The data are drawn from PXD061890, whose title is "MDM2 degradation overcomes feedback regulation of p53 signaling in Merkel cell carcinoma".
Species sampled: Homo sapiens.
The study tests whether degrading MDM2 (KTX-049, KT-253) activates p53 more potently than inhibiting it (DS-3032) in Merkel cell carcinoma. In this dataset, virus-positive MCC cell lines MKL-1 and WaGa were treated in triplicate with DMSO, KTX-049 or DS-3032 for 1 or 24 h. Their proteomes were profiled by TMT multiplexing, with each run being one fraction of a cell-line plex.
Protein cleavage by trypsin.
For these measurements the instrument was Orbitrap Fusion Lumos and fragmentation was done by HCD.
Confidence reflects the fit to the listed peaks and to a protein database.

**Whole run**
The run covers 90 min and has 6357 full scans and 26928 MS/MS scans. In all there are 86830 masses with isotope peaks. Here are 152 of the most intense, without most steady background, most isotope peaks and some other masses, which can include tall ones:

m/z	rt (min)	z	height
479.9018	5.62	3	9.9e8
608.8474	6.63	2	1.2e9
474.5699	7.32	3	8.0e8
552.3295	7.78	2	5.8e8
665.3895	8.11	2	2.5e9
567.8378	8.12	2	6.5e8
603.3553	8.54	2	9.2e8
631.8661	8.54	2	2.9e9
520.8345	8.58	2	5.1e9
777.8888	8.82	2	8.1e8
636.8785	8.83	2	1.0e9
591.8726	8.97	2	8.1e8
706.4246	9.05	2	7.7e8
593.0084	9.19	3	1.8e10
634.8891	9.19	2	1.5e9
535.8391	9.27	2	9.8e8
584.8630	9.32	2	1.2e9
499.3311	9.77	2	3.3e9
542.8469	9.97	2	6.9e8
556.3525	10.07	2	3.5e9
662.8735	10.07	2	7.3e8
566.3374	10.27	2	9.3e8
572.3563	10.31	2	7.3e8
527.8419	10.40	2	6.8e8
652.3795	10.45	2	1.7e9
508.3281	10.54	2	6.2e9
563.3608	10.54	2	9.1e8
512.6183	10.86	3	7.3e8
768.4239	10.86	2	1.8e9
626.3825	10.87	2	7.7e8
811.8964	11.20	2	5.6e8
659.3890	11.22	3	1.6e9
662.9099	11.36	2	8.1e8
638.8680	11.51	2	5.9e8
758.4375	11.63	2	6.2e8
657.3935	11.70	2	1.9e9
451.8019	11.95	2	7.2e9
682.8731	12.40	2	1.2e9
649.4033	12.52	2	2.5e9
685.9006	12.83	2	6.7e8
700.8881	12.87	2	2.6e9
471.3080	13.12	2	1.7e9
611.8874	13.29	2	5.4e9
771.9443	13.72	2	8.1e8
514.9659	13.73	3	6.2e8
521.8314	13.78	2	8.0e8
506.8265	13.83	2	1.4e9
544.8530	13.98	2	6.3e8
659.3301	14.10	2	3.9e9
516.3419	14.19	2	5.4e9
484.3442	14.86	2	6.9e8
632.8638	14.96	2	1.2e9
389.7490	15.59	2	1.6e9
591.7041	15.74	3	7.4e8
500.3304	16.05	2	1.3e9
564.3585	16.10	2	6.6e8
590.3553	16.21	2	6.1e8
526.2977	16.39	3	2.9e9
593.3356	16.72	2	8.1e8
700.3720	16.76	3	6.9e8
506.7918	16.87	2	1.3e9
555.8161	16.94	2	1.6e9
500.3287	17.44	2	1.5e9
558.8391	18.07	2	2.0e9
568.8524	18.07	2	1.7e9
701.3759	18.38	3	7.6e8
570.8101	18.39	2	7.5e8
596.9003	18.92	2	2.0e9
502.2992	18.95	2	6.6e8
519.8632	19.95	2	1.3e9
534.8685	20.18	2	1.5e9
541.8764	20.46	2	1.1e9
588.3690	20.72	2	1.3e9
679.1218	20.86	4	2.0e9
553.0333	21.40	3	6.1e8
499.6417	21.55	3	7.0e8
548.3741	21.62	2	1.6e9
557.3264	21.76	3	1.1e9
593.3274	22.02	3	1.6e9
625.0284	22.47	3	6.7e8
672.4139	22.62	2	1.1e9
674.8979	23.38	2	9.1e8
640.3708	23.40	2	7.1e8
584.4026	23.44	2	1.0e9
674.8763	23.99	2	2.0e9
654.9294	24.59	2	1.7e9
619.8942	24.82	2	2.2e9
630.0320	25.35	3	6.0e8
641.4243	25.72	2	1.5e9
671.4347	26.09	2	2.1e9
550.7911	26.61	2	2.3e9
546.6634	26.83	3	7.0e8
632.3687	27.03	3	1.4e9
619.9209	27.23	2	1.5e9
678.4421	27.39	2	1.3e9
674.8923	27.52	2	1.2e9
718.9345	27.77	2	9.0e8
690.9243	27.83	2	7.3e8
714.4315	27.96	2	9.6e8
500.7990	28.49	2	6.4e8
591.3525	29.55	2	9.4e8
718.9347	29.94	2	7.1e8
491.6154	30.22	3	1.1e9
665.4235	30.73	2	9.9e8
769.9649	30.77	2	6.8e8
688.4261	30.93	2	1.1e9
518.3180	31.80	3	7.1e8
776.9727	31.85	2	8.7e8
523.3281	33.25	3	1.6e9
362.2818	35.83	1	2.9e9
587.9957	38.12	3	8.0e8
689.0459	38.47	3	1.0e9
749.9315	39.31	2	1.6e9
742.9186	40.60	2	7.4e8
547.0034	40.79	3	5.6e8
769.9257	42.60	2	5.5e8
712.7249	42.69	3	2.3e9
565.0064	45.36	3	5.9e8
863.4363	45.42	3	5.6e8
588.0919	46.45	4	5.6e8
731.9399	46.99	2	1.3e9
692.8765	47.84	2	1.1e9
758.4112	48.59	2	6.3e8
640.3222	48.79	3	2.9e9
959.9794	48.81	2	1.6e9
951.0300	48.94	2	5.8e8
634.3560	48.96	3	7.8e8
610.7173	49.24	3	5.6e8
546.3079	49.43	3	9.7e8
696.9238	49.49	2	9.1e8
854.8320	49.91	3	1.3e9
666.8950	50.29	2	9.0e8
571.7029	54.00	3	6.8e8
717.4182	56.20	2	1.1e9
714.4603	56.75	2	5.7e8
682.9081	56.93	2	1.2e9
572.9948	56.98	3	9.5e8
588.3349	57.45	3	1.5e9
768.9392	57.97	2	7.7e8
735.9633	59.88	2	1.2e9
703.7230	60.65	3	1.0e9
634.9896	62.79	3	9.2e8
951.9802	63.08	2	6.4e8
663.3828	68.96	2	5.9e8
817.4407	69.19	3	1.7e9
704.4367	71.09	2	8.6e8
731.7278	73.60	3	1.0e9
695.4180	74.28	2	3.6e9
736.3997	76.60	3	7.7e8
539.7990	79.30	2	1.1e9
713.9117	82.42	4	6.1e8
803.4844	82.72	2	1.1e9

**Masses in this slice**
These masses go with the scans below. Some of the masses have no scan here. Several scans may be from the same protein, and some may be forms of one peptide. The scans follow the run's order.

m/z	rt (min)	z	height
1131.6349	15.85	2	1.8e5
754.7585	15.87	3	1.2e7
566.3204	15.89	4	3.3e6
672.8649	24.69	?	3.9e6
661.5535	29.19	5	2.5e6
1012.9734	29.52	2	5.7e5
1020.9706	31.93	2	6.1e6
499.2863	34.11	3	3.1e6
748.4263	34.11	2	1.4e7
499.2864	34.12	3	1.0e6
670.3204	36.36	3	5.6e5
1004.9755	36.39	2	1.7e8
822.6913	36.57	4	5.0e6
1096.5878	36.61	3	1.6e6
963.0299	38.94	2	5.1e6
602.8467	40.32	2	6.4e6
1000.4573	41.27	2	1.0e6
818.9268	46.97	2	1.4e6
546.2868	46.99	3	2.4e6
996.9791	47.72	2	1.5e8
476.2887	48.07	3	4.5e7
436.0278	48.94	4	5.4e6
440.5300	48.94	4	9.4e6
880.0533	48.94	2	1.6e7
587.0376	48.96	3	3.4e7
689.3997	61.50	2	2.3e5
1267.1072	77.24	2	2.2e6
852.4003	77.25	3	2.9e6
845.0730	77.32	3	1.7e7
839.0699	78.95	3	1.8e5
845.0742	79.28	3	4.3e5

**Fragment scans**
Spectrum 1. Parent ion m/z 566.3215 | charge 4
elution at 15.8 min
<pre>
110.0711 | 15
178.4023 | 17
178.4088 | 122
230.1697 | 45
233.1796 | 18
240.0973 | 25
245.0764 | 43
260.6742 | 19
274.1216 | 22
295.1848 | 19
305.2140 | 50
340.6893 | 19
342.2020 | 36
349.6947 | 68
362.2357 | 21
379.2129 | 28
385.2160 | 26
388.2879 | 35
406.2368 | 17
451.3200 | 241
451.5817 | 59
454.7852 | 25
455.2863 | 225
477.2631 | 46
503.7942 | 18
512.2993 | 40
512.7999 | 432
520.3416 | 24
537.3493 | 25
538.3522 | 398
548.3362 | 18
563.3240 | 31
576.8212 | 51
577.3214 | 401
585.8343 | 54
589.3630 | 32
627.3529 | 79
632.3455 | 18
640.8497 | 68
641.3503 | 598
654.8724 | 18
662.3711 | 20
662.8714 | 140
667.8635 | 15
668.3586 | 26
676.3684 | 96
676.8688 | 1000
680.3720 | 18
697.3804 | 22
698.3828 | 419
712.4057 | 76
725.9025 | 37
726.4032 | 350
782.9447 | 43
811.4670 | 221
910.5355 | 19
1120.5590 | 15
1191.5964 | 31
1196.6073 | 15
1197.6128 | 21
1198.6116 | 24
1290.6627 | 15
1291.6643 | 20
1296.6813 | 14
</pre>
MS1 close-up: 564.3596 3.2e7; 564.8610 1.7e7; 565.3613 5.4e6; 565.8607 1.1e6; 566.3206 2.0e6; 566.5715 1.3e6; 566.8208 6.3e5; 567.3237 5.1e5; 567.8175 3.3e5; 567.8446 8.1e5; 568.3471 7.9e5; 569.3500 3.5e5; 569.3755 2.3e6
Peak identities:
451.3200  y1+ +K(+304.21)
538.3522  y2+ +S
698.3828  y3+ +C(+57.02)
349.6947  y3++
811.4670  y4+ +L
406.2368  y4++
910.5355  y5+ +V
362.2357  b1+ +(+304.21)-G
477.2631  b2+ +D
455.2863  b3++ +K(+304.21)
512.7999  b4++ +D
577.3214  b5++ +E
641.3503  b6++ +Q
676.8688  b7++ +A
726.4032  b8++ +V
782.9447  b9++ +L
520.3416  y2-H2O+
260.6742  y2-H2O++
680.3720  y3-H2O+
340.6893  y3-H2O++
503.7942  b4-H2O++
632.3455  b6-H2O++
667.8635  b7-H2O++
668.3586  b7-NH3++
245.0764  int DE
274.1216  int LC(+57.02)
548.3362  int DK(+304.21)
305.2140  whole tag
Candidate: (+304.21)-GDK(+304.21)DEQAVLC(+57.02)SK(+304.21)
Certainty: 99%
From: Sister chromatid cohesion protein DCC1 (DSCC1, Q9BVC3)

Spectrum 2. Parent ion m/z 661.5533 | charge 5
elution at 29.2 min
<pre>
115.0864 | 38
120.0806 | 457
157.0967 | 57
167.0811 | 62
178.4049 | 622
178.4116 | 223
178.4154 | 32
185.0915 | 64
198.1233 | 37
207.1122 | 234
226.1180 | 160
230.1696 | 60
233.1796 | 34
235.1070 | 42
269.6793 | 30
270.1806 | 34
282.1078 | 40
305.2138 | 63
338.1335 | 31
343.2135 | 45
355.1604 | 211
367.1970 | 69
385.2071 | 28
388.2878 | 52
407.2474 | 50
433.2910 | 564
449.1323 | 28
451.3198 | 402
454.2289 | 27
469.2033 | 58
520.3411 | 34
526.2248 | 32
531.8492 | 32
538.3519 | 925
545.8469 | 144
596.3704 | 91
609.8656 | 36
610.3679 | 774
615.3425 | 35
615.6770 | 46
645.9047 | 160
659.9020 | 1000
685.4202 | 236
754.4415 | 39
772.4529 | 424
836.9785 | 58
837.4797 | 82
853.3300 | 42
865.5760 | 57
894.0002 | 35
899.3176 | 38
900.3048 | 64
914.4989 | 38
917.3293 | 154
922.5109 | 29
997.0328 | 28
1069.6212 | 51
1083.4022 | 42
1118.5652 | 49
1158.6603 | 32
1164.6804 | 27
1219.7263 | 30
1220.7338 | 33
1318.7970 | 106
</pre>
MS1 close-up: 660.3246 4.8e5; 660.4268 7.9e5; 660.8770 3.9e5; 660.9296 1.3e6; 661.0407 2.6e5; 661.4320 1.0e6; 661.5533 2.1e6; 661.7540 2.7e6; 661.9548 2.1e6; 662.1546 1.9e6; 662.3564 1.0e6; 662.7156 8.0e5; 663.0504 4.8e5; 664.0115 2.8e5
Peak identities:
451.3198  y1+ +K(+304.21)
538.3519  y2+ +S
269.6793  y2++
685.4202  y3+ +F
343.2135  y3++
772.4529  y4+ +S
1069.6212  y7+ +PSI
865.5760  b2+ +(+304.21)-QK(+304.21)
433.2910  b2++
545.8469  b4++ +PQ
1219.7263  b5+ +E
610.3679  b5++
1318.7970  b6+ +V
659.9020  b6++
836.9785  b9++ +PQE
894.0002  b10++ +N
922.5109  b11++ +G
520.3411  y2-H2O+
754.4415  y4-H2O+
157.0967  int PS-CO
167.0811  int PS-H2O
185.0915  int PS
198.1233  int PQ-CO
207.1122  int SF-CO
226.1180  int PQ
235.1070  int SF
355.1604  int PQE
385.2071  int PSIS
449.1323  int GM(+15.99)ED
454.2289  int PQEV
469.2033  int PQEN
526.2248  int PQENG
120.0806  F immonium
305.2138  whole tag
837.4797  b9++ 13C
1220.7338  b5+ 13C
Candidate: (+304.21)-QK(+304.21)PQEVPQENGM(+15.99)EDPSISFSK(+304.21)
Certainty: 99%
From: Nucleolar protein 56 (NOP56, O00567)

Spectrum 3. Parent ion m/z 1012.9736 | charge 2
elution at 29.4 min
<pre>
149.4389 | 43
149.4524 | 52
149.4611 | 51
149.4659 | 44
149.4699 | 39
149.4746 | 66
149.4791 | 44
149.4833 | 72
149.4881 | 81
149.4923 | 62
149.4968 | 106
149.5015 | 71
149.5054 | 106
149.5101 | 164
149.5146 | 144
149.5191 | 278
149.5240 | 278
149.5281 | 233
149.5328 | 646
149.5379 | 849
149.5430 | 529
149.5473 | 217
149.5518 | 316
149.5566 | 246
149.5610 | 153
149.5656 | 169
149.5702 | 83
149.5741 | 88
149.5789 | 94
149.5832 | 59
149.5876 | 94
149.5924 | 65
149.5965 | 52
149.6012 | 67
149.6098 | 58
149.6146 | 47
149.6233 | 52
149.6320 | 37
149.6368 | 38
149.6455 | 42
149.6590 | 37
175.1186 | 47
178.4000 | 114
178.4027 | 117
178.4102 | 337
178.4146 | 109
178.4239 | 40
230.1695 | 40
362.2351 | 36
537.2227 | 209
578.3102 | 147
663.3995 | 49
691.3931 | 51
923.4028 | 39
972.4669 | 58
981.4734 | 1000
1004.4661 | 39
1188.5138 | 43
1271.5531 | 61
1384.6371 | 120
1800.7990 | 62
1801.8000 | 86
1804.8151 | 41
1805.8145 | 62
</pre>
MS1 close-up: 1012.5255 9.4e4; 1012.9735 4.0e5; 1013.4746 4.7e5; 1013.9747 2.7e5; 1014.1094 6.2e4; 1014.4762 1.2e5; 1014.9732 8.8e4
Peak identities:
175.1186  y1+ +R
537.2227  y3+ +C(+57.02)W(+15.99)
923.4028  y7+
362.2351  b1+ +(+304.21)-G
578.3102  b3+ +TD
691.3931  b4+ +I
663.3995  a4+
1004.4661  parent-NH3++
Candidate: (+304.21)-GTDIM(+15.99)YTGTLDC(+57.02)W(+15.99)R
Certainty: 40%
From: ADP/ATP translocase 2 (SLC25A5, P05141), if the peptide is right

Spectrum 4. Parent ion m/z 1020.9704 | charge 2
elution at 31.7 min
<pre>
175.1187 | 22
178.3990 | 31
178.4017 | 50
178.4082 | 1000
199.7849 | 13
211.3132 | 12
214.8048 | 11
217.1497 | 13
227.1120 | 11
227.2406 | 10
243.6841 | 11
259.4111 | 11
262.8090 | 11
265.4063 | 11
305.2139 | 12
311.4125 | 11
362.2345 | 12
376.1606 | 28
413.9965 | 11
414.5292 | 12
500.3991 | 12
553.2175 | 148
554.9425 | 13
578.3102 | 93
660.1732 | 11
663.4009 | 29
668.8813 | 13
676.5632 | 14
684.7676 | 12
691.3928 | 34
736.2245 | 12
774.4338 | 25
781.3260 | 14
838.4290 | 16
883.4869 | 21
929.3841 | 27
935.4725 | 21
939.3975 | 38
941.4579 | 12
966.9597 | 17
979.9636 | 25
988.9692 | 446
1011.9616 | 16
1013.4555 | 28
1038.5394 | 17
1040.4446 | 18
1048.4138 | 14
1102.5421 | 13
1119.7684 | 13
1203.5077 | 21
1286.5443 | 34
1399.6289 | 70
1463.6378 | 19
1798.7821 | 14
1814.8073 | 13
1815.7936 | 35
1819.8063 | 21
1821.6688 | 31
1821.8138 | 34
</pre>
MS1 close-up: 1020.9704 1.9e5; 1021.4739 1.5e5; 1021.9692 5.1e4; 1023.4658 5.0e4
Peak identities:
175.1187  y1+ +R
553.2175  y3+ +C(+57.02)W(+31.99)
781.3260  y5+ +LD
939.3975  y7+ +GT
1040.4446  y8+ +T
1203.5077  y9+ +Y
1463.6378  y11+ +IM(+15.99)
362.2345  b1+ +(+304.21)-G
578.3102  b3+ +TD
691.3928  b4+ +I
838.4290  b5+ +M(+15.99)
1102.5421  b7+ +YT
376.1606  y2-NH3+
1286.5443  y10-CH4SO+
1399.6289  y11-CH4SO+
774.4338  b5-CH4SO+
1038.5394  b7-CH4SO+
663.4009  a4+
988.9692  parent-CH4SO++
1011.9616  parent-H2O++
305.2139  whole tag
Candidate: (+304.21)-GTDIM(+15.99)YTGTLDC(+57.02)W(+31.99)R
Certainty: 90%
From: ADP/ATP translocase 2 (SLC25A5, P05141)

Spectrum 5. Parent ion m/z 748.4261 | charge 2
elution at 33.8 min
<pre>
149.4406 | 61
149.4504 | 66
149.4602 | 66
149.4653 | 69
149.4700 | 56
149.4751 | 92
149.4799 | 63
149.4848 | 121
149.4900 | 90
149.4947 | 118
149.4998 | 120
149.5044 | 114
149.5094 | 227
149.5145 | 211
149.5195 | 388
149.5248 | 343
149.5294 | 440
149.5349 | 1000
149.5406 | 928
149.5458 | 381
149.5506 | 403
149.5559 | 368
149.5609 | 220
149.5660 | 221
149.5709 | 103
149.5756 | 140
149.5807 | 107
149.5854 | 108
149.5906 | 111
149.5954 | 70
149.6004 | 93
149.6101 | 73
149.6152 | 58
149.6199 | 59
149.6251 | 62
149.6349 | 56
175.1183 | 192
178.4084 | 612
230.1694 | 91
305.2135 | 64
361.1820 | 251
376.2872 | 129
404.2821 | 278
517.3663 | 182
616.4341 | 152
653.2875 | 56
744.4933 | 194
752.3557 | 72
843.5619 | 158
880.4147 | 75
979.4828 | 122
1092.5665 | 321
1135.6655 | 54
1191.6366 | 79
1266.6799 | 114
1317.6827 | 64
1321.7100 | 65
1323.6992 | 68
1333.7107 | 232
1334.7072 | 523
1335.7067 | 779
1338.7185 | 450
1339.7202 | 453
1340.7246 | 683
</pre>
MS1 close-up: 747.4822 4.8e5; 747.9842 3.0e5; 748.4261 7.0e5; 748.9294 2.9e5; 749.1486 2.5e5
Peak identities:
175.1183  y1+ +R
361.1820  y3+ +GE
653.2875  y5+ +YE
752.3557  y6+ +V
880.4147  y7+ +Q
979.4828  y8+ +V
1092.5665  y9+ +L
404.2821  b1+ +(+304.21)-V
517.3663  b2+ +L
616.4341  b3+ +V
744.4933  b4+ +Q
843.5619  b5+ +V
1135.6655  b7+ +YE
376.2872  a1+
305.2135  whole tag
Candidate: (+304.21)-VLVQVYEGER
Certainty: 99%
From: Heat shock-related 70 kDa protein 2 (HSPA2, P54652)

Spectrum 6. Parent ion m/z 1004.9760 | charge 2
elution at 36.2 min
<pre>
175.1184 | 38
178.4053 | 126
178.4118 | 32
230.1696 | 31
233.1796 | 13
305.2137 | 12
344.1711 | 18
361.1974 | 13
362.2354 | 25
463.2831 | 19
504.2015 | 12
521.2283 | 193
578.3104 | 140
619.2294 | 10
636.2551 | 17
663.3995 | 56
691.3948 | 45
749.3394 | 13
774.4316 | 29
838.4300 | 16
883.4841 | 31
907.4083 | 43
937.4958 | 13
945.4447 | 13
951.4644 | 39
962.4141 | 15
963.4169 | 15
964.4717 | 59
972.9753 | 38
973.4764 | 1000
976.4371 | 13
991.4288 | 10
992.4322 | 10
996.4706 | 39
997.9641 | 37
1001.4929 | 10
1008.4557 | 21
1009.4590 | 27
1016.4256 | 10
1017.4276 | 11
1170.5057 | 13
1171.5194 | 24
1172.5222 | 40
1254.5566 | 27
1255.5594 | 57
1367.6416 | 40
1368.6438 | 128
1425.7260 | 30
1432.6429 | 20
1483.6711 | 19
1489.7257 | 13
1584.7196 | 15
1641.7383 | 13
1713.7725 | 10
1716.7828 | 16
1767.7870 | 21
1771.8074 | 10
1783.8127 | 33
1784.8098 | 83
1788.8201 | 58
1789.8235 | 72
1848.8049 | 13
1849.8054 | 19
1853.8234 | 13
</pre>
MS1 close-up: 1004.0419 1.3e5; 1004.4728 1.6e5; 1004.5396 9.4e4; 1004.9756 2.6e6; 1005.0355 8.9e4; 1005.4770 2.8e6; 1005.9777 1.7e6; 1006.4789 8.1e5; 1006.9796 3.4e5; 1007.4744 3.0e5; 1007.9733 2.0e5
Against scan 4, the neutral mass is about 31.99 Da lighter. The peaks in common include that scan's b1+, b3+, b4+, b5+ and y1+. Shifted by that mass: scan 4's y3+ to 521.2283, y5+ to 749.3394, y7+ to 907.4083, y8+ to 1008.4557, y9+ to 1171.5194.
Peak identities:
175.1184  y1+ +R
361.1974  y2+ +W
521.2283  y3+ +C(+57.02)
636.2551  y4+ +D
749.3394  y5+ +L
907.4083  y7+ +GT
1008.4557  y8+ +T
1171.5194  y9+ +Y
362.2354  b1+ +(+304.21)-G
463.2831  b2+ +T
578.3104  b3+ +D
691.3948  b4+ +I
838.4300  b5+ +M(+15.99)
1001.4929  b6+ +Y
344.1711  y2-NH3+
504.2015  y3-NH3+
619.2294  y4-NH3+
991.4288  y8-NH3+
1254.5566  y10-CH4SO+
1367.6416  y11-CH4SO+
774.4316  b5-CH4SO+
937.4958  b6-CH4SO+
663.3995  a4+
972.9753  parent-CH4SO++
305.2137  whole tag
992.4322  y8-NH3+ 13C
1009.4590  y8+ 13C
Candidate: (+304.21)-GTDIM(+15.99)YTGTLDC(+57.02)WR
Certainty: 99%
From: ADP/ATP translocase 2 (SLC25A5, P05141)

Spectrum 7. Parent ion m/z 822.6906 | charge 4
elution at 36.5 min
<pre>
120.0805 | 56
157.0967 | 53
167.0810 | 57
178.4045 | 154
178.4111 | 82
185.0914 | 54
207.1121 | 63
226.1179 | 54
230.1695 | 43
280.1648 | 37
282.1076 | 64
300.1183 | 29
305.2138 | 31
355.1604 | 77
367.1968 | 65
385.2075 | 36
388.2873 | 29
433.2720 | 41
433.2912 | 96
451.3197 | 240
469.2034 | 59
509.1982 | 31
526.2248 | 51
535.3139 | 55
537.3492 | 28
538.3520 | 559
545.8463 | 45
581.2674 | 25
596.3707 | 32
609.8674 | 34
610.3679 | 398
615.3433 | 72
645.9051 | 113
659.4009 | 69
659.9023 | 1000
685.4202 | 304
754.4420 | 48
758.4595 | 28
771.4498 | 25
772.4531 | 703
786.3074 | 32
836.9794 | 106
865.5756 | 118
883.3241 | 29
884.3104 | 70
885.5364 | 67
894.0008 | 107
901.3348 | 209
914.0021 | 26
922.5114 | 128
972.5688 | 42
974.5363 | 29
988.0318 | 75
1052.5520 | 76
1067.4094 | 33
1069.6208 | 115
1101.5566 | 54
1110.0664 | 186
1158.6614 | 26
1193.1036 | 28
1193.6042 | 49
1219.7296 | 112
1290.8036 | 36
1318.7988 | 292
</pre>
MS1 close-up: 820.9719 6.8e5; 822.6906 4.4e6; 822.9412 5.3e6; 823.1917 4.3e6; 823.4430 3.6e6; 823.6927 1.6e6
Compared with scan 2, the neutral mass is about 16.00 Da lighter. Shared peaks include scan 2's b9++, b10++, b11++, y1+, y2+, y3+, y4+ and y7+.
Peak identities:
451.3197  y1+ +K(+304.21)
538.3520  y2+ +S
685.4202  y3+ +F
772.4531  y4+ +S
885.5364  y5+ +I
972.5688  y6+ +S
1069.6208  y7+ +P
535.3139  y7++
433.2720  b1+ +(+304.21)-Q
865.5756  b2+ +K(+304.21)
433.2912  b2++
545.8463  b4++ +PQ
1219.7296  b5+ +E
610.3679  b5++
1318.7988  b6+ +V
659.9023  b6++
836.9794  b9++ +PQE
894.0008  b10++ +N
922.5114  b11++ +G
988.0318  b12++ +M
1052.5520  b13++ +E
1110.0664  b14++ +D
754.4420  y4-H2O+
914.0021  b11-NH3++
1101.5566  b14-NH3++
1193.1036  b16-H2O++
1193.6042  b16-NH3++
1290.8036  a6+
157.0967  int PS-CO
167.0810  int PS-H2O
185.0914  int PS
226.1179  int PQ
282.1076  int DPS-H2O
300.1183  int DPS
355.1604  int PQE
385.2075  int PSIS
469.2034  int PQEN
526.2248  int PQENG
120.0805  F immonium
305.2138  whole tag
Candidate: (+304.21)-QK(+304.21)PQEVPQENGMEDPSISFSK(+304.21)
Certainty: 99%
From: Nucleolar protein 56 (NOP56, O00567)

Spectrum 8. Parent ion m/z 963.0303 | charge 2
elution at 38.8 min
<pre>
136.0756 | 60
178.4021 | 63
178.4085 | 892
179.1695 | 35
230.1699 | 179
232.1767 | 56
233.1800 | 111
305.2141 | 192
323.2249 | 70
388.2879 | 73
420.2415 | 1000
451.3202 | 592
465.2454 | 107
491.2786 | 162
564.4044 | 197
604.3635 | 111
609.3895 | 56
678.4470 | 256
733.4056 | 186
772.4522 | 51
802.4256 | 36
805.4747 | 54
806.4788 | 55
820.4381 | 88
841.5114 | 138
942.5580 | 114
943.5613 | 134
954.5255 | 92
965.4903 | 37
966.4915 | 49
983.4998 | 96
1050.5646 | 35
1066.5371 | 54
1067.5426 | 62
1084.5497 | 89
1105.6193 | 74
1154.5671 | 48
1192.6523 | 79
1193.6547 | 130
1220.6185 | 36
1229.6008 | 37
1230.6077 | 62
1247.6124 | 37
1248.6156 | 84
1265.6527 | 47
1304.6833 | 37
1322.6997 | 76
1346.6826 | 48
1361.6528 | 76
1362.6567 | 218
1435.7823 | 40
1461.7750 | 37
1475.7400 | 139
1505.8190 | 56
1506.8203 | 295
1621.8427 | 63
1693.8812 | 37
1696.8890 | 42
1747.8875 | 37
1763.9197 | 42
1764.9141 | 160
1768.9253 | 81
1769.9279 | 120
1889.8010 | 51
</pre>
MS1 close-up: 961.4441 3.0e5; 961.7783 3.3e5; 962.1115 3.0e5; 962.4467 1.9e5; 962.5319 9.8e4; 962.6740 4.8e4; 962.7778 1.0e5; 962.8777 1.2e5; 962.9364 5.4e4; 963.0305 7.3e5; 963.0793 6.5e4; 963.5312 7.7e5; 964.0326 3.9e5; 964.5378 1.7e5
Peak identities:
451.3202  y1+ +K(+304.21)
564.4044  y2+ +I
678.4470  y3+ +N
841.5114  y4+ +Y
942.5580  y5+ +T
1105.6193  y6+ +Y
1192.6523  y7+ +S
1505.8190  y10+ +ALE
420.2415  b1+ +(+304.21)-N(+0.98)
491.2786  b2+ +A
604.3635  b3+ +L
733.4056  b4+ +E
820.4381  b5+ +S
983.4998  b6+ +Y
1084.5497  b7+ +T
1247.6124  b8+ +Y
1361.6528  b9+ +N
802.4256  b5-H2O+
965.4903  b6-H2O+
1066.5371  b7-H2O+
1229.6008  b8-H2O+
954.5255  parent-NH3++
136.0756  Y immonium
305.2141  whole tag
943.5613  y5+ 13C
1067.5426  b7-H2O+ 13C
Candidate: (+304.21)-N(+0.98)ALESYTYNIK(+304.21)
Certainty: 99%
From: Heat shock-related 70 kDa protein 2 (HSPA2, P54652)

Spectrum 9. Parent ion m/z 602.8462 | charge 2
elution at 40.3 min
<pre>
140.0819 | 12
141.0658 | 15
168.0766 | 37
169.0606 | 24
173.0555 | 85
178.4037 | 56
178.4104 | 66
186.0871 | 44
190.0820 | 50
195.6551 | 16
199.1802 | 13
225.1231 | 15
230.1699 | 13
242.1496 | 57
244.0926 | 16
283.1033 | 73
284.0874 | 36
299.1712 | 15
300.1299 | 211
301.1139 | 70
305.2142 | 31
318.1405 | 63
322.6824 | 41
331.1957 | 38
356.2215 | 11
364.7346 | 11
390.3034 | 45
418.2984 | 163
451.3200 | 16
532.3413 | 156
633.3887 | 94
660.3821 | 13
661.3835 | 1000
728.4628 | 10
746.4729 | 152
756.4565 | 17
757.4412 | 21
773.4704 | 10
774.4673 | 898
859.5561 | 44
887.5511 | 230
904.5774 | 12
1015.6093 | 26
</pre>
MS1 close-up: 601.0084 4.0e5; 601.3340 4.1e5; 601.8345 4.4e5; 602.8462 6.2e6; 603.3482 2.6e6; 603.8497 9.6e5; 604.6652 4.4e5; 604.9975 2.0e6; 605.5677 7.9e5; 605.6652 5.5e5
Peak identities:
190.0820  y2+ +GN
318.1405  y3+ +Q
418.2984  b1+ +(+304.21)-I
532.3413  b2+ +N
661.3835  b3+ +E
774.4673  b4+ +L
887.5511  b5+ +I
1015.6093  b6+ +Q
173.0555  y2-NH3+
300.1299  y3-H2O+
301.1139  y3-NH3+
756.4565  b4-H2O+
757.4412  b4-NH3+
390.3034  a1+
633.3887  a3+
746.4729  a4+
859.5561  a5+
186.0871  int QG
242.1496  int IQ
244.0926  int NE
299.1712  int IQG
305.2142  whole tag
Candidate: (+304.21)-INELIQGN
Certainty: 99%
From: Histone deacetylase complex subunit SAP130 (SAP130, Q9H0E3)

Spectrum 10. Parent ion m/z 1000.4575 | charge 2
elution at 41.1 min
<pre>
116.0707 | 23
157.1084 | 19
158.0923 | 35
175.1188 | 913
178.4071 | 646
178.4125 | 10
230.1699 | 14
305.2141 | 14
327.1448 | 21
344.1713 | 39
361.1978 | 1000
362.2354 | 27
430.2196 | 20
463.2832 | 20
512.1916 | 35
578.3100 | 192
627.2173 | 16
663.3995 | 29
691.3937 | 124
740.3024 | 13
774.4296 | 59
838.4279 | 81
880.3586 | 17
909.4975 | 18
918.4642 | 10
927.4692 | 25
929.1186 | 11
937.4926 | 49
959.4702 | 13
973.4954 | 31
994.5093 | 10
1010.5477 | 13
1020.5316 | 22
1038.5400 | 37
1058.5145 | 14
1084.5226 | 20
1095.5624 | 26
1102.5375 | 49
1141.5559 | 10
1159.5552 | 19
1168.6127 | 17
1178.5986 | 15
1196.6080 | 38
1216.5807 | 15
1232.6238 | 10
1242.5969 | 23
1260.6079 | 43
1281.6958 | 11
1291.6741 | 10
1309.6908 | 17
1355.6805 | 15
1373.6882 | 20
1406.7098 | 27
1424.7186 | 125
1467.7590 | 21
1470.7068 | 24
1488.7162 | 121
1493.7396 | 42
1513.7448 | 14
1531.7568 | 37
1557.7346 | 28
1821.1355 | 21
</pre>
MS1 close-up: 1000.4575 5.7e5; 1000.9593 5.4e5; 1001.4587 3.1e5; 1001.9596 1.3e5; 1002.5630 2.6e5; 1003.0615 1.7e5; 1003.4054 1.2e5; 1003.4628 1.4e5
Compared with scan 6, the neutral mass is about 9.04 Da lighter. The peaks in common include scan 6's b1+, b2+, b3+, b4+, b5+, y1+ and y2+. Moved by the same mass: that scan's y3+ to 512.1916, y4+ to 627.2173, y5+ to 740.3024.
Peak identities:
175.1188  y1+ +R
361.1978  y2+ +W
512.1916  y3+ +C(+47.98)
627.2173  y4+ +D
740.3024  y5+ +L
362.2354  b1+ +(+304.21)-G
463.2832  b2+ +T
578.3100  b3+ +D
691.3937  b4+ +I
838.4279  b5+ +M(+15.99)
1102.5375  b7+ +YT
1159.5552  b8+ +G
1260.6079  b9+ +T
1373.6882  b10+ +L
1488.7162  b11+ +D
157.1084  y1-H2O+
158.0923  y1-NH3+
344.1713  y2-NH3+
880.3586  y7-H2O+
774.4296  b5-CH4SO+
937.4926  b6-CH4SO+
1038.5400  b7-CH4SO+
1084.5226  b7-H2O+
1095.5624  b8-CH4SO+
1141.5559  b8-H2O+
1196.6080  b9-CH4SO+
1242.5969  b9-H2O+
1309.6908  b10-CH4SO+
1355.6805  b10-H2O+
1424.7186  b11-CH4SO+
1470.7068  b11-H2O+
663.3995  a4+
305.2141  whole tag
Candidate: (+304.21)-GTDIM(+15.99)YTGTLDC(+47.98)WR
Certainty: 90%
From: ADP/ATP translocase 2 (SLC25A5, P05141)

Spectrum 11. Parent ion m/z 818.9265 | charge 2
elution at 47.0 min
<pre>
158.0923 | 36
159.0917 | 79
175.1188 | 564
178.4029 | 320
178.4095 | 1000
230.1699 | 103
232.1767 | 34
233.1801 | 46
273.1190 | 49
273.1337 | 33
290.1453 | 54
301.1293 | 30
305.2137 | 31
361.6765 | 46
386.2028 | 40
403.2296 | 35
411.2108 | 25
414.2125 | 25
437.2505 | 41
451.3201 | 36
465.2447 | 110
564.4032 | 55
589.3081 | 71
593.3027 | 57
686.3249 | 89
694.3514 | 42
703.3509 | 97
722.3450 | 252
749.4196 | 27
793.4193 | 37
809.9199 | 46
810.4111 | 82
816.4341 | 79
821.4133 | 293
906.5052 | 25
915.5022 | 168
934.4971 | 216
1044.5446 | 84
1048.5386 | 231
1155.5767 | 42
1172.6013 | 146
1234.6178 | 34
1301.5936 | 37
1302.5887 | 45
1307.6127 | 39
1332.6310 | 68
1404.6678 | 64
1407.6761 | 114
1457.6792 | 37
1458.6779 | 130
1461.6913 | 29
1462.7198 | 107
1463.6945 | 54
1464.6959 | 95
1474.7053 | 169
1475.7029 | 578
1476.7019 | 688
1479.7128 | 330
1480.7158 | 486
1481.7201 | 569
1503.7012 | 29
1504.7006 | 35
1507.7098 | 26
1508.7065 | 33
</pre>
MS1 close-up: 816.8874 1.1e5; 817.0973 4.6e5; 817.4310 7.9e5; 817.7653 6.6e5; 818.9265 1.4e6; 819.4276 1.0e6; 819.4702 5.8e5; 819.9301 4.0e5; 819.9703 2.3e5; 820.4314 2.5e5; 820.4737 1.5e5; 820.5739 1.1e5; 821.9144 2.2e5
Peak identities:
175.1188  y1+ +R
290.1453  y2+ +D
403.2296  y3+ +L
589.3081  y4+ +W
703.3509  y5+ +N
816.4341  y6+ +I
915.5022  y7+ +V
1044.5446  y8+ +E
1172.6013  y9+ +Q
465.2447  b1+ +(+304.21)-C(+57.02)
593.3027  b2+ +Q
722.3450  b3+ +E
821.4133  b4+ +V
934.4971  b5+ +I
1048.5386  b6+ +N
1234.6178  b7+ +W
1462.7198  b9+ +LD
158.0923  y1-NH3+
273.1190  y2-NH3+
386.2028  y3-NH3+
686.3249  y5-NH3+
1155.5767  y9-NH3+
437.2505  a1+
694.3514  a3+
793.4193  a4+
906.5052  a5+
809.9199  parent-H2O++
810.4111  parent-NH3++
414.2125  int INW
159.0917  W immonium
305.2137  whole tag
Candidate: (+304.21)-C(+57.02)QEVINWLDR
Certainty: 99%
From: Heat shock-related 70 kDa protein 2 (HSPA2, P54652)

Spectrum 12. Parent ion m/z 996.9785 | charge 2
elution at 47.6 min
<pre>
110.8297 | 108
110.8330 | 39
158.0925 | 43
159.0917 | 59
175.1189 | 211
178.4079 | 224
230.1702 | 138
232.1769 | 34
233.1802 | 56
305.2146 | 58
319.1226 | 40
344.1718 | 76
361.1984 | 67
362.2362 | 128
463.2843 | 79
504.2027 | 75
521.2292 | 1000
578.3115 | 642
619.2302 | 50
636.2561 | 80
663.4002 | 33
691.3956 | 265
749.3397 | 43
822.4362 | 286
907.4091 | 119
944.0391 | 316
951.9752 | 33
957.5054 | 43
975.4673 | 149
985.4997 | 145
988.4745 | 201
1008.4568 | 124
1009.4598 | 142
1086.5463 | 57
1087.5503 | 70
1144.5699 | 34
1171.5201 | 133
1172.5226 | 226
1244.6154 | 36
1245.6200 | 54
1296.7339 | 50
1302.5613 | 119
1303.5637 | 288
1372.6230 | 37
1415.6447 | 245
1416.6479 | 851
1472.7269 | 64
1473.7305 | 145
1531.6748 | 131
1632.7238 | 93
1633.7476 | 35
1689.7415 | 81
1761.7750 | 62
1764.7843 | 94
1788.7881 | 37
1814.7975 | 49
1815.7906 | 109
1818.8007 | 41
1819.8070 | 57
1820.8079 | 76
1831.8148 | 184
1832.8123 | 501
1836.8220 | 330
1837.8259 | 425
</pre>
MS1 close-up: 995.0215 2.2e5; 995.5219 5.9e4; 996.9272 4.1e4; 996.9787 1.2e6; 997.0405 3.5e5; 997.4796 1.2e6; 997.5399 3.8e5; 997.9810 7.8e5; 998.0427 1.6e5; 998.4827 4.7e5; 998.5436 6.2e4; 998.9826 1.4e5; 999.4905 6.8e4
Compared with scan 6, this peptide measures about 15.99 Da lighter. Recurring here: that scan's y1+, y2+, y3+, y4+, y5+, y7+, y8+ and y9+. Shifted by that mass: that scan's b5+ to 822.4362, b6+ to 985.4997.
Peak identities:
175.1189  y1+ +R
361.1984  y2+ +W
521.2292  y3+ +C(+57.02)
636.2561  y4+ +D
749.3397  y5+ +L
907.4091  y7+ +GT
1008.4568  y8+ +T
1171.5201  y9+ +Y
1302.5613  y10+ +M
1415.6447  y11+ +I
362.2362  b1+ +(+304.21)-G
463.2843  b2+ +T
578.3115  b3+ +D
691.3956  b4+ +I
822.4362  b5+ +M
985.4997  b6+ +Y
1086.5463  b7+ +T
1244.6154  b9+ +GT
1472.7269  b11+ +LD
158.0925  y1-NH3+
344.1718  y2-NH3+
504.2027  y3-NH3+
619.2302  y4-NH3+
663.4002  a4+
957.5054  a6+
159.0917  W immonium
305.2146  whole tag
1009.4598  y8+ 13C
1087.5503  b7+ 13C
1245.6200  b9+ 13C
Candidate: (+304.21)-GTDIMYTGTLDC(+57.02)WR
Certainty: 99%
From: ADP/ATP translocase 2 (SLC25A5, P05141)

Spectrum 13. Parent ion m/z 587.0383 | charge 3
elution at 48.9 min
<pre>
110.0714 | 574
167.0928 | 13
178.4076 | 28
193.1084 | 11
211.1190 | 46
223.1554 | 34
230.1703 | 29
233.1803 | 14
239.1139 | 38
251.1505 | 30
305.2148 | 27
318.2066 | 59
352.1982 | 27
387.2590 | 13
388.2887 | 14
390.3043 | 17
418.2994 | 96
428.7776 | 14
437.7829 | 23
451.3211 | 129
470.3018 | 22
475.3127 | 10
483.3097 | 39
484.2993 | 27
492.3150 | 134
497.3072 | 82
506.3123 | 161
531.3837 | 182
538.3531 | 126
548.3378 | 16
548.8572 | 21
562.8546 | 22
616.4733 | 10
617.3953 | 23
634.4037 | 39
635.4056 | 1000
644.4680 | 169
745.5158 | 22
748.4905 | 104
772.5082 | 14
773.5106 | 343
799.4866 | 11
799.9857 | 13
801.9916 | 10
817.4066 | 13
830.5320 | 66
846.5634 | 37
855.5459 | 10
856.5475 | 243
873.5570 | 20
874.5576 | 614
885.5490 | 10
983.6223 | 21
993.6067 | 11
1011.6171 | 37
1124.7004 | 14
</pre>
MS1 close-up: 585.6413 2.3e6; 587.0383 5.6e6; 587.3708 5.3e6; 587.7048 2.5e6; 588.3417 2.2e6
Peak identities:
451.3211  y1+ +K(+304.21)
538.3531  y2+ +S
635.4056  y3+ +P
318.2066  y3++
748.4905  y4+ +L
885.5490  y5+ +H
418.2994  b1+ +(+304.21)-L
531.3837  b2+ +L
644.4680  b3+ +L
773.5106  b4+ +E
874.5576  b5+ +T
1011.6171  b6+ +H
506.3123  b6++
1124.7004  b7+ +L
562.8546  b7++
617.3953  y3-H2O+
856.5475  b5-H2O+
993.6067  b6-H2O+
497.3072  b6-H2O++
390.3043  a1+
616.4733  a3+
745.5158  a4+
846.5634  a5+
983.6223  a6+
211.1190  int TH-CO
223.1554  int HL-CO
239.1139  int TH
251.1505  int HL
352.1982  int THL
110.0714  H immonium
305.2148  whole tag
Candidate: (+304.21)-LLLETHLPSK(+304.21)
Certainty: 99%
From: Nucleolar protein 56 (NOP56, O00567)

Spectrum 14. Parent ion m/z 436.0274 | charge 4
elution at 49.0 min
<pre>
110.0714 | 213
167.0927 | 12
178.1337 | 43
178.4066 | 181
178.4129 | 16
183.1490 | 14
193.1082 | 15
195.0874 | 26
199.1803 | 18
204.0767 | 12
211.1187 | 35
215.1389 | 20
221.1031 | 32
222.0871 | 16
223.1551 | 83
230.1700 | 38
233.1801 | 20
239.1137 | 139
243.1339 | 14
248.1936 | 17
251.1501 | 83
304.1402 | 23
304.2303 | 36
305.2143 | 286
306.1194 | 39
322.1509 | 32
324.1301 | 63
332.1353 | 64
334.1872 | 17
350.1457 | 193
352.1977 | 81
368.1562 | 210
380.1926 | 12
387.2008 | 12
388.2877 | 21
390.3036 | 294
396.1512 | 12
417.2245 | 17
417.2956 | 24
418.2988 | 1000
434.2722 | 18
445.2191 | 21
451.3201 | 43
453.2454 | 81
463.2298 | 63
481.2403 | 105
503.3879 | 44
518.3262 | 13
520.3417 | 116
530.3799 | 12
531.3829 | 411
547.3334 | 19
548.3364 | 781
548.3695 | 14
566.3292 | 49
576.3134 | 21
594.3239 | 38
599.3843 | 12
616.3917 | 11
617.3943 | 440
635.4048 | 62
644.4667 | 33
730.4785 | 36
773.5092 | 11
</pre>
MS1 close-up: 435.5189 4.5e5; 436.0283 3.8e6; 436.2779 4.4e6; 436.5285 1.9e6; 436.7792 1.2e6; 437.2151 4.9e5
Against scan 13, this peptide measures about 18.01 Da lighter. Shared peaks include that scan's b1+, b2+, b3+, b4+ and y1+. Moved by the same mass: scan 13's y2+ to 520.3417, y3+ to 617.3943, y4+ to 730.4785.
Peak identities:
451.3201  y1+ +K(+304.21)
520.3417  y2+ +S(-18.01)
617.3943  y3+ +P
730.4785  y4+ +L
434.2722  y5++ +H
418.2988  b1+ +(+304.21)-L
531.3829  b2+ +L
644.4667  b3+ +L
773.5092  b4+ +E
599.3843  y3-H2O+
390.3036  a1+
503.3879  a2+
211.1187  int TH-CO
215.1389  int LE-CO
221.1031  int TH-H2O
223.1551  int HL-CO
239.1137  int TH
243.1339  int LE
251.1501  int HL
334.1872  int THL-H2O
350.1457  int ETH-H2O
352.1977  int THL
368.1562  int ETH
417.2245  int HLPS(-18.01)
481.2403  int LETH
110.0714  H immonium
305.2143  whole tag
Candidate: (+304.21)-LLLETHLPS(-18.01)K(+304.21)
Certainty: 90%
From: Nucleolar protein 56 (NOP56, O00567)

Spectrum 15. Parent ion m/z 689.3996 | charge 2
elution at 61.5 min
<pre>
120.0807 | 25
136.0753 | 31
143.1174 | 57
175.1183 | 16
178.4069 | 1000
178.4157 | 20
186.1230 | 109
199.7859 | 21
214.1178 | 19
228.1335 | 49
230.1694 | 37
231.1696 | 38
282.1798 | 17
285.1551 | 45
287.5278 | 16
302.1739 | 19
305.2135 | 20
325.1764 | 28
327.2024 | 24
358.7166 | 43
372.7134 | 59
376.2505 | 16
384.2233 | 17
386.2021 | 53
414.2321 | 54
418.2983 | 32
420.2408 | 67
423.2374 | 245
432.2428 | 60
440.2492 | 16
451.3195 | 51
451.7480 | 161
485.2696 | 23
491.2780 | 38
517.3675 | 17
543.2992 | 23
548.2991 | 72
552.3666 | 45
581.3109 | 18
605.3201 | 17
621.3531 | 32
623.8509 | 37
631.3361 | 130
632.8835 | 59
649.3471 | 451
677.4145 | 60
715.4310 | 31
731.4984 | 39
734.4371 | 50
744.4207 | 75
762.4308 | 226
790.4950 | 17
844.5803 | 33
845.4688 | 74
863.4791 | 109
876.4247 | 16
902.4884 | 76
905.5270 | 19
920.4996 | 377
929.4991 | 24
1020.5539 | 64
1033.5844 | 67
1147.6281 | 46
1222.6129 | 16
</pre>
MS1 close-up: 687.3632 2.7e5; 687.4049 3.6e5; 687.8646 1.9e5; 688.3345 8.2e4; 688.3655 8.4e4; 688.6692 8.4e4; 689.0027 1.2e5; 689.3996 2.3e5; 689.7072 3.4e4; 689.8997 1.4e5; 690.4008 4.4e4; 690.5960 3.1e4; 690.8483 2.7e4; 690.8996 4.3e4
Peak identities:
231.1696  y2+ +VL
420.2408  b1+ +(+304.21)-D
491.2780  b2+ +A
548.2991  b3+ +G
649.3471  b4+ +T
762.4308  b5+ +I
863.4791  b6+ +T
920.4996  b7+ +G
1033.5844  b8+ +L
1147.6281  b9+ +N
327.2024  y3-H2O+
631.3361  b4-H2O+
744.4207  b5-H2O+
845.4688  b6-H2O+
902.4884  b7-H2O+
621.3531  a4+
734.4371  a5+
285.1551  int GLN
384.2233  int GLNV
386.2021  int TGLN
305.2135  whole tag
Candidate: (+304.21)-DAGTITGLNVL
Certainty: 99%
From: Heat shock-related 70 kDa protein 2 (HSPA2, P54652)

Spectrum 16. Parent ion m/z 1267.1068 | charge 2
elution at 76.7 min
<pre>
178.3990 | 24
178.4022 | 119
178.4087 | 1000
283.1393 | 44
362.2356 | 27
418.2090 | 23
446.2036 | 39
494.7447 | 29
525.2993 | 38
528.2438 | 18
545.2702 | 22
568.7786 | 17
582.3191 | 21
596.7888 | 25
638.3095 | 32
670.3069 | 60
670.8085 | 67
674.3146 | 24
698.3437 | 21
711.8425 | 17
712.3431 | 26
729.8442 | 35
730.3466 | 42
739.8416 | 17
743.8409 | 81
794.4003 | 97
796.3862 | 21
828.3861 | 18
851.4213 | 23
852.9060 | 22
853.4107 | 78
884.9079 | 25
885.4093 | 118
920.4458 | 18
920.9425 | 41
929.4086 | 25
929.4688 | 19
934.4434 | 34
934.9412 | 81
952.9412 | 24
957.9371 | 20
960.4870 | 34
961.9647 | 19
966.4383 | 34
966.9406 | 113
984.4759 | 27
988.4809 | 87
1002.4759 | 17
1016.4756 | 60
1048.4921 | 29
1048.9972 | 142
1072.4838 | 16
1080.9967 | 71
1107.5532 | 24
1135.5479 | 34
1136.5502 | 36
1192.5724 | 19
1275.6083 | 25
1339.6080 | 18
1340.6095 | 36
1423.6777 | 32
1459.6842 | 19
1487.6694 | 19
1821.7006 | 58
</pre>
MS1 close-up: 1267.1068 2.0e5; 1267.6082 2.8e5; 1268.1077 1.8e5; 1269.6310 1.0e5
Peak identities:
362.2356  b1+ +(+304.21)-G
525.2993  b2+ +Y
582.3191  b3+ +G
794.4003  b5+ +PD
851.4213  b6+ +G
988.4809  b7+ +H
1135.5479  b8+ +F
1192.5724  b9+ +G
1339.6080  b10+ +M(+15.99)
670.3069  b10++
743.8409  b11++ +F
884.9079  b14++ +PAN
966.4383  b15++ +Y
1275.6083  b10-CH4SO+
960.4870  a7+
1107.5532  a8+
670.8085  b10++ 13C
1136.5502  b8+ 13C
Candidate: (+304.21)-GYGPDGHFGM(+15.99)FPANYVELIE
Certainty: 99%
From: Drebrin-like protein (DBNL, Q9UJU6)

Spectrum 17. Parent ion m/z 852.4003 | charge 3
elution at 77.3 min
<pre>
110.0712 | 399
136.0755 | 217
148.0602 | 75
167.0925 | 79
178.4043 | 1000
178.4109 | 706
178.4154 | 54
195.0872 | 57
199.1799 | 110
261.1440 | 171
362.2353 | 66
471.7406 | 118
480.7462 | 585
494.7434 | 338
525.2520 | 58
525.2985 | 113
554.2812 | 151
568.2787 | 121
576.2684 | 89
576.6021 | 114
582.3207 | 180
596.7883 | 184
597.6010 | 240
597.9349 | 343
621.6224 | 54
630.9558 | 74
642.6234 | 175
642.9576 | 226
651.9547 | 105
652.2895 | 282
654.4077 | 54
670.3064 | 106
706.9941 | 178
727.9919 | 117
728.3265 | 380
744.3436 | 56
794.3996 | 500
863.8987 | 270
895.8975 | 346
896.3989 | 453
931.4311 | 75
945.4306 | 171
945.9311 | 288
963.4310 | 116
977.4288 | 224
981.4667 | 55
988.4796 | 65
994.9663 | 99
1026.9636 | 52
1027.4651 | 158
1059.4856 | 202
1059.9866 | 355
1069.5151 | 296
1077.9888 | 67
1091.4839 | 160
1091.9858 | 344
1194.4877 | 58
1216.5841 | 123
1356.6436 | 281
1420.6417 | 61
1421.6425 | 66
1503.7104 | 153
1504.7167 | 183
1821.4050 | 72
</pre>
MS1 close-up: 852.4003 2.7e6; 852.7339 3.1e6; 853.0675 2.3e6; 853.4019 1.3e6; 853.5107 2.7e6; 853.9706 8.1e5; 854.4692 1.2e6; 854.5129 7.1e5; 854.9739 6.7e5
Peak identities: nothing assigned
Candidate: unknown

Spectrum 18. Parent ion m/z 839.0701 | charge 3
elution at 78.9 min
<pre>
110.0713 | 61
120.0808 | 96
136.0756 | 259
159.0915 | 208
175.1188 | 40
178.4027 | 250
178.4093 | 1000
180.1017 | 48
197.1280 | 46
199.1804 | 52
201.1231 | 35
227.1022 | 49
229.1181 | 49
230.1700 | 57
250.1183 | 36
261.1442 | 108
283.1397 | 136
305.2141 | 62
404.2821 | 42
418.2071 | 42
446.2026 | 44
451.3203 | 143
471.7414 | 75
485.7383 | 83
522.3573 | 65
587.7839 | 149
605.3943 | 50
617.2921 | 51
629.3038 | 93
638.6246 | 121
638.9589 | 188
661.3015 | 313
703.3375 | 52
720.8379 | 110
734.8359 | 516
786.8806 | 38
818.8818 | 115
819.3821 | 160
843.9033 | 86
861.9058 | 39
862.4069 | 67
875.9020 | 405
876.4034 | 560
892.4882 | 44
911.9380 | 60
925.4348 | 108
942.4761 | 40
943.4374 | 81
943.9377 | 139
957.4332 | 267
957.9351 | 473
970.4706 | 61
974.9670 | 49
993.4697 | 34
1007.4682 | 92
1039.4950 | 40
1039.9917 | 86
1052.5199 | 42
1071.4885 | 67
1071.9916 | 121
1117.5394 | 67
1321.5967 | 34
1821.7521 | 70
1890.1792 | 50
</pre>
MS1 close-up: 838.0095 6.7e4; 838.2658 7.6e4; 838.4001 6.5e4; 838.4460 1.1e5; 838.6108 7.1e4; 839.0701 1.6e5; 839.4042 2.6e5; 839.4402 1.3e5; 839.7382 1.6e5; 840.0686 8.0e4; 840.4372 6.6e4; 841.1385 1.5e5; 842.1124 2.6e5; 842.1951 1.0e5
Against scan 16, this peptide measures about 18.01 Da lighter. Shifted by that mass, divided by the ion's charge: that scan's b7+ to 970.4706, b8+ to 1117.5394, b10+ to 1321.5967, b10++ to 661.3015, b11++ to 734.8359.
Peak identities:
261.1442  y2+ +IE
970.4706  b7+
485.7383  b7++
1117.5394  b8+ +F
587.7839  b9++ +G
1321.5967  b10+ +M(+15.99)
661.3015  b10++
734.8359  b11++ +F
818.8818  b13++ +PA
875.9020  b14++ +N
957.4332  b15++ +Y
1071.4885  b17++ +VE
942.4761  a7+
283.1397  int PAN
446.2026  int PANY
110.0713  H immonium
120.0808  F immonium
136.0756  Y immonium
305.2141  whole tag
819.3821  b13++ 13C
876.4034  b14++ 13C
957.9351  b15++ 13C
1071.9916  b17++ 13C
Candidate: (+304.21)-GYGPD(-18.01)GHFGM(+15.99)FPANYVELIE
Certainty: 80%
From: Drebrin-like protein (DBNL, Q9UJU6), if the peptide is right

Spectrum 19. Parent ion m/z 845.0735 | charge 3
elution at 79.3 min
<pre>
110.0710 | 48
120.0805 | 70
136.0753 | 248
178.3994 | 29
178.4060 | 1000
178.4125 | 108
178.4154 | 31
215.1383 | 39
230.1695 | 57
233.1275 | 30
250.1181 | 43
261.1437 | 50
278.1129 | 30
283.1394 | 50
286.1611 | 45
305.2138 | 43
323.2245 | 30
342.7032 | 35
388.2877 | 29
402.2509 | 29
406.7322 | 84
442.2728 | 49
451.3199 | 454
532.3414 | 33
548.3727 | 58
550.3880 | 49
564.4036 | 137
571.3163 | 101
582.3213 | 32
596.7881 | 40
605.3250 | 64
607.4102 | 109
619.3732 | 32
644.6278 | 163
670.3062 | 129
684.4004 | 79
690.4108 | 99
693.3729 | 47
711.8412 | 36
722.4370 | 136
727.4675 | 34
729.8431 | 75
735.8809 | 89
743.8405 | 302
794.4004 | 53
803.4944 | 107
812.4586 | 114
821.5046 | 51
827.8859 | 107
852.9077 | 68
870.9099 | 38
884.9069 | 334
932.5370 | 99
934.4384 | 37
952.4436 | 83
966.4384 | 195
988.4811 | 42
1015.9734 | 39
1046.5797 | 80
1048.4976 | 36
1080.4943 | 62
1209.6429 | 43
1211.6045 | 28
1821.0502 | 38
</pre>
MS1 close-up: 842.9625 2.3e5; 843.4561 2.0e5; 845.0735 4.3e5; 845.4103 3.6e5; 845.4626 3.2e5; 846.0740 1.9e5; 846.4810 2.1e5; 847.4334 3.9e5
The same neutral mass as scan 16, at another charge, but 3 min later. Recurring here: scan 16's b3+, b5+, b7+, b10++, b11++, b14++ and b15++.
Peak identities:
261.1437  y2+ +IE
582.3213  b3+ +(+304.21)-GYG
794.4004  b5+ +PD
988.4811  b7+ +GH
596.7881  b9++ +FG
670.3062  b10++ +M(+15.99)
743.8405  b11++ +F
827.8859  b13++ +PA
884.9069  b14++ +N
966.4384  b15++ +Y
1015.9734  b16++ +V
1080.4943  b17++ +E
283.1394  int PAN
110.0710  H immonium
120.0805  F immonium
136.0753  Y immonium
305.2138  whole tag
Candidate: (+304.21)-GYGPDGHFGM(+15.99)FPANYVELIE
Certainty: 99%
From: Drebrin-like protein (DBNL, Q9UJU6)

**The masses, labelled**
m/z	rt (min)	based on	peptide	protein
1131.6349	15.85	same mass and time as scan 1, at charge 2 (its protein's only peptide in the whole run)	(+304.21)-GDK(+304.21)DEQAVLC(+57.02)SK(+304.21)	DSCC1 (rests on one peptide)
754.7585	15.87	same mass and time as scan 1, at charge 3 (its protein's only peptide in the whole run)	(+304.21)-GDK(+304.21)DEQAVLC(+57.02)SK(+304.21)	DSCC1 (rests on one peptide)
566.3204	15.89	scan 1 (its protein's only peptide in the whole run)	(+304.21)-GDK(+304.21)DEQAVLC(+57.02)SK(+304.21)	DSCC1 (rests on one peptide)
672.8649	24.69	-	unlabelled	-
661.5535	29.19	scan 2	(+304.21)-QK(+304.21)PQEVPQENGM(+15.99)EDPSISFSK(+304.21)	NOP56
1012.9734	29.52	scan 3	(+304.21)-GTDIM(+15.99)YTGTLDC(+57.02)W(+15.99)R (only a guess)	SLC25A5, if the peptide is right
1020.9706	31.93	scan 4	(+304.21)-GTDIM(+15.99)YTGTLDC(+57.02)W(+31.99)R	SLC25A5
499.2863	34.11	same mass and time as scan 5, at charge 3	(+304.21)-VLVQVYEGER	HSPA2
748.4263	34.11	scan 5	(+304.21)-VLVQVYEGER	HSPA2
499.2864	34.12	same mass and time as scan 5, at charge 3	(+304.21)-VLVQVYEGER	HSPA2
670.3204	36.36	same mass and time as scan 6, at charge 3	(+304.21)-GTDIM(+15.99)YTGTLDC(+57.02)WR	SLC25A5
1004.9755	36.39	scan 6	(+304.21)-GTDIM(+15.99)YTGTLDC(+57.02)WR	SLC25A5
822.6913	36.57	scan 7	(+304.21)-QK(+304.21)PQEVPQENGMEDPSISFSK(+304.21)	NOP56
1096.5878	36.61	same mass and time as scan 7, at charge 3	(+304.21)-QK(+304.21)PQEVPQENGMEDPSISFSK(+304.21)	NOP56
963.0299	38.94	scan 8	(+304.21)-N(+0.98)ALESYTYNIK(+304.21)	HSPA2
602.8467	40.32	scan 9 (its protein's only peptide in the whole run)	(+304.21)-INELIQGN	SAP130 (rests on one peptide)
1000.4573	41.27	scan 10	(+304.21)-GTDIM(+15.99)YTGTLDC(+47.98)WR	SLC25A5
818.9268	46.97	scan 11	(+304.21)-C(+57.02)QEVINWLDR	HSPA2
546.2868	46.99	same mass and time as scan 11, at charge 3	(+304.21)-C(+57.02)QEVINWLDR	HSPA2
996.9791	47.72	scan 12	(+304.21)-GTDIMYTGTLDC(+57.02)WR	SLC25A5
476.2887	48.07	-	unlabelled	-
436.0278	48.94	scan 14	(+304.21)-LLLETHLPS(-18.01)K(+304.21)	NOP56
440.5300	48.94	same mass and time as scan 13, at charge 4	(+304.21)-LLLETHLPSK(+304.21)	NOP56
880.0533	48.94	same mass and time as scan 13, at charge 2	(+304.21)-LLLETHLPSK(+304.21)	NOP56
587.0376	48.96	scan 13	(+304.21)-LLLETHLPSK(+304.21)	NOP56
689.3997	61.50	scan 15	(+304.21)-DAGTITGLNVL	HSPA2
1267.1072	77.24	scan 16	(+304.21)-GYGPDGHFGM(+15.99)FPANYVELIE	DBNL
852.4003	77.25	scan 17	unlabelled	-
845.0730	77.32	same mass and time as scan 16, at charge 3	(+304.21)-GYGPDGHFGM(+15.99)FPANYVELIE	DBNL
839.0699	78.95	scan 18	(+304.21)-GYGPD(-18.01)GHFGM(+15.99)FPANYVELIE (uncertain)	DBNL, if the peptide is right
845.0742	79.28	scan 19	(+304.21)-GYGPDGHFGM(+15.99)FPANYVELIE	DBNL

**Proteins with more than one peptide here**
- Scans 2, 7, 13 and 14: 2 peptides of Nucleolar protein 56 (NOP56, O00567). These scans cover residues 78-87 and 485-505 of its 594 residues.
- Scans 5, 8, 11 and 15: 4 peptides of Heat shock-related 70 kDa protein 2 (HSPA2, P54652). These scans cover residues 161-171, 441-450, 543-553 and 577-586 of its 639 residues.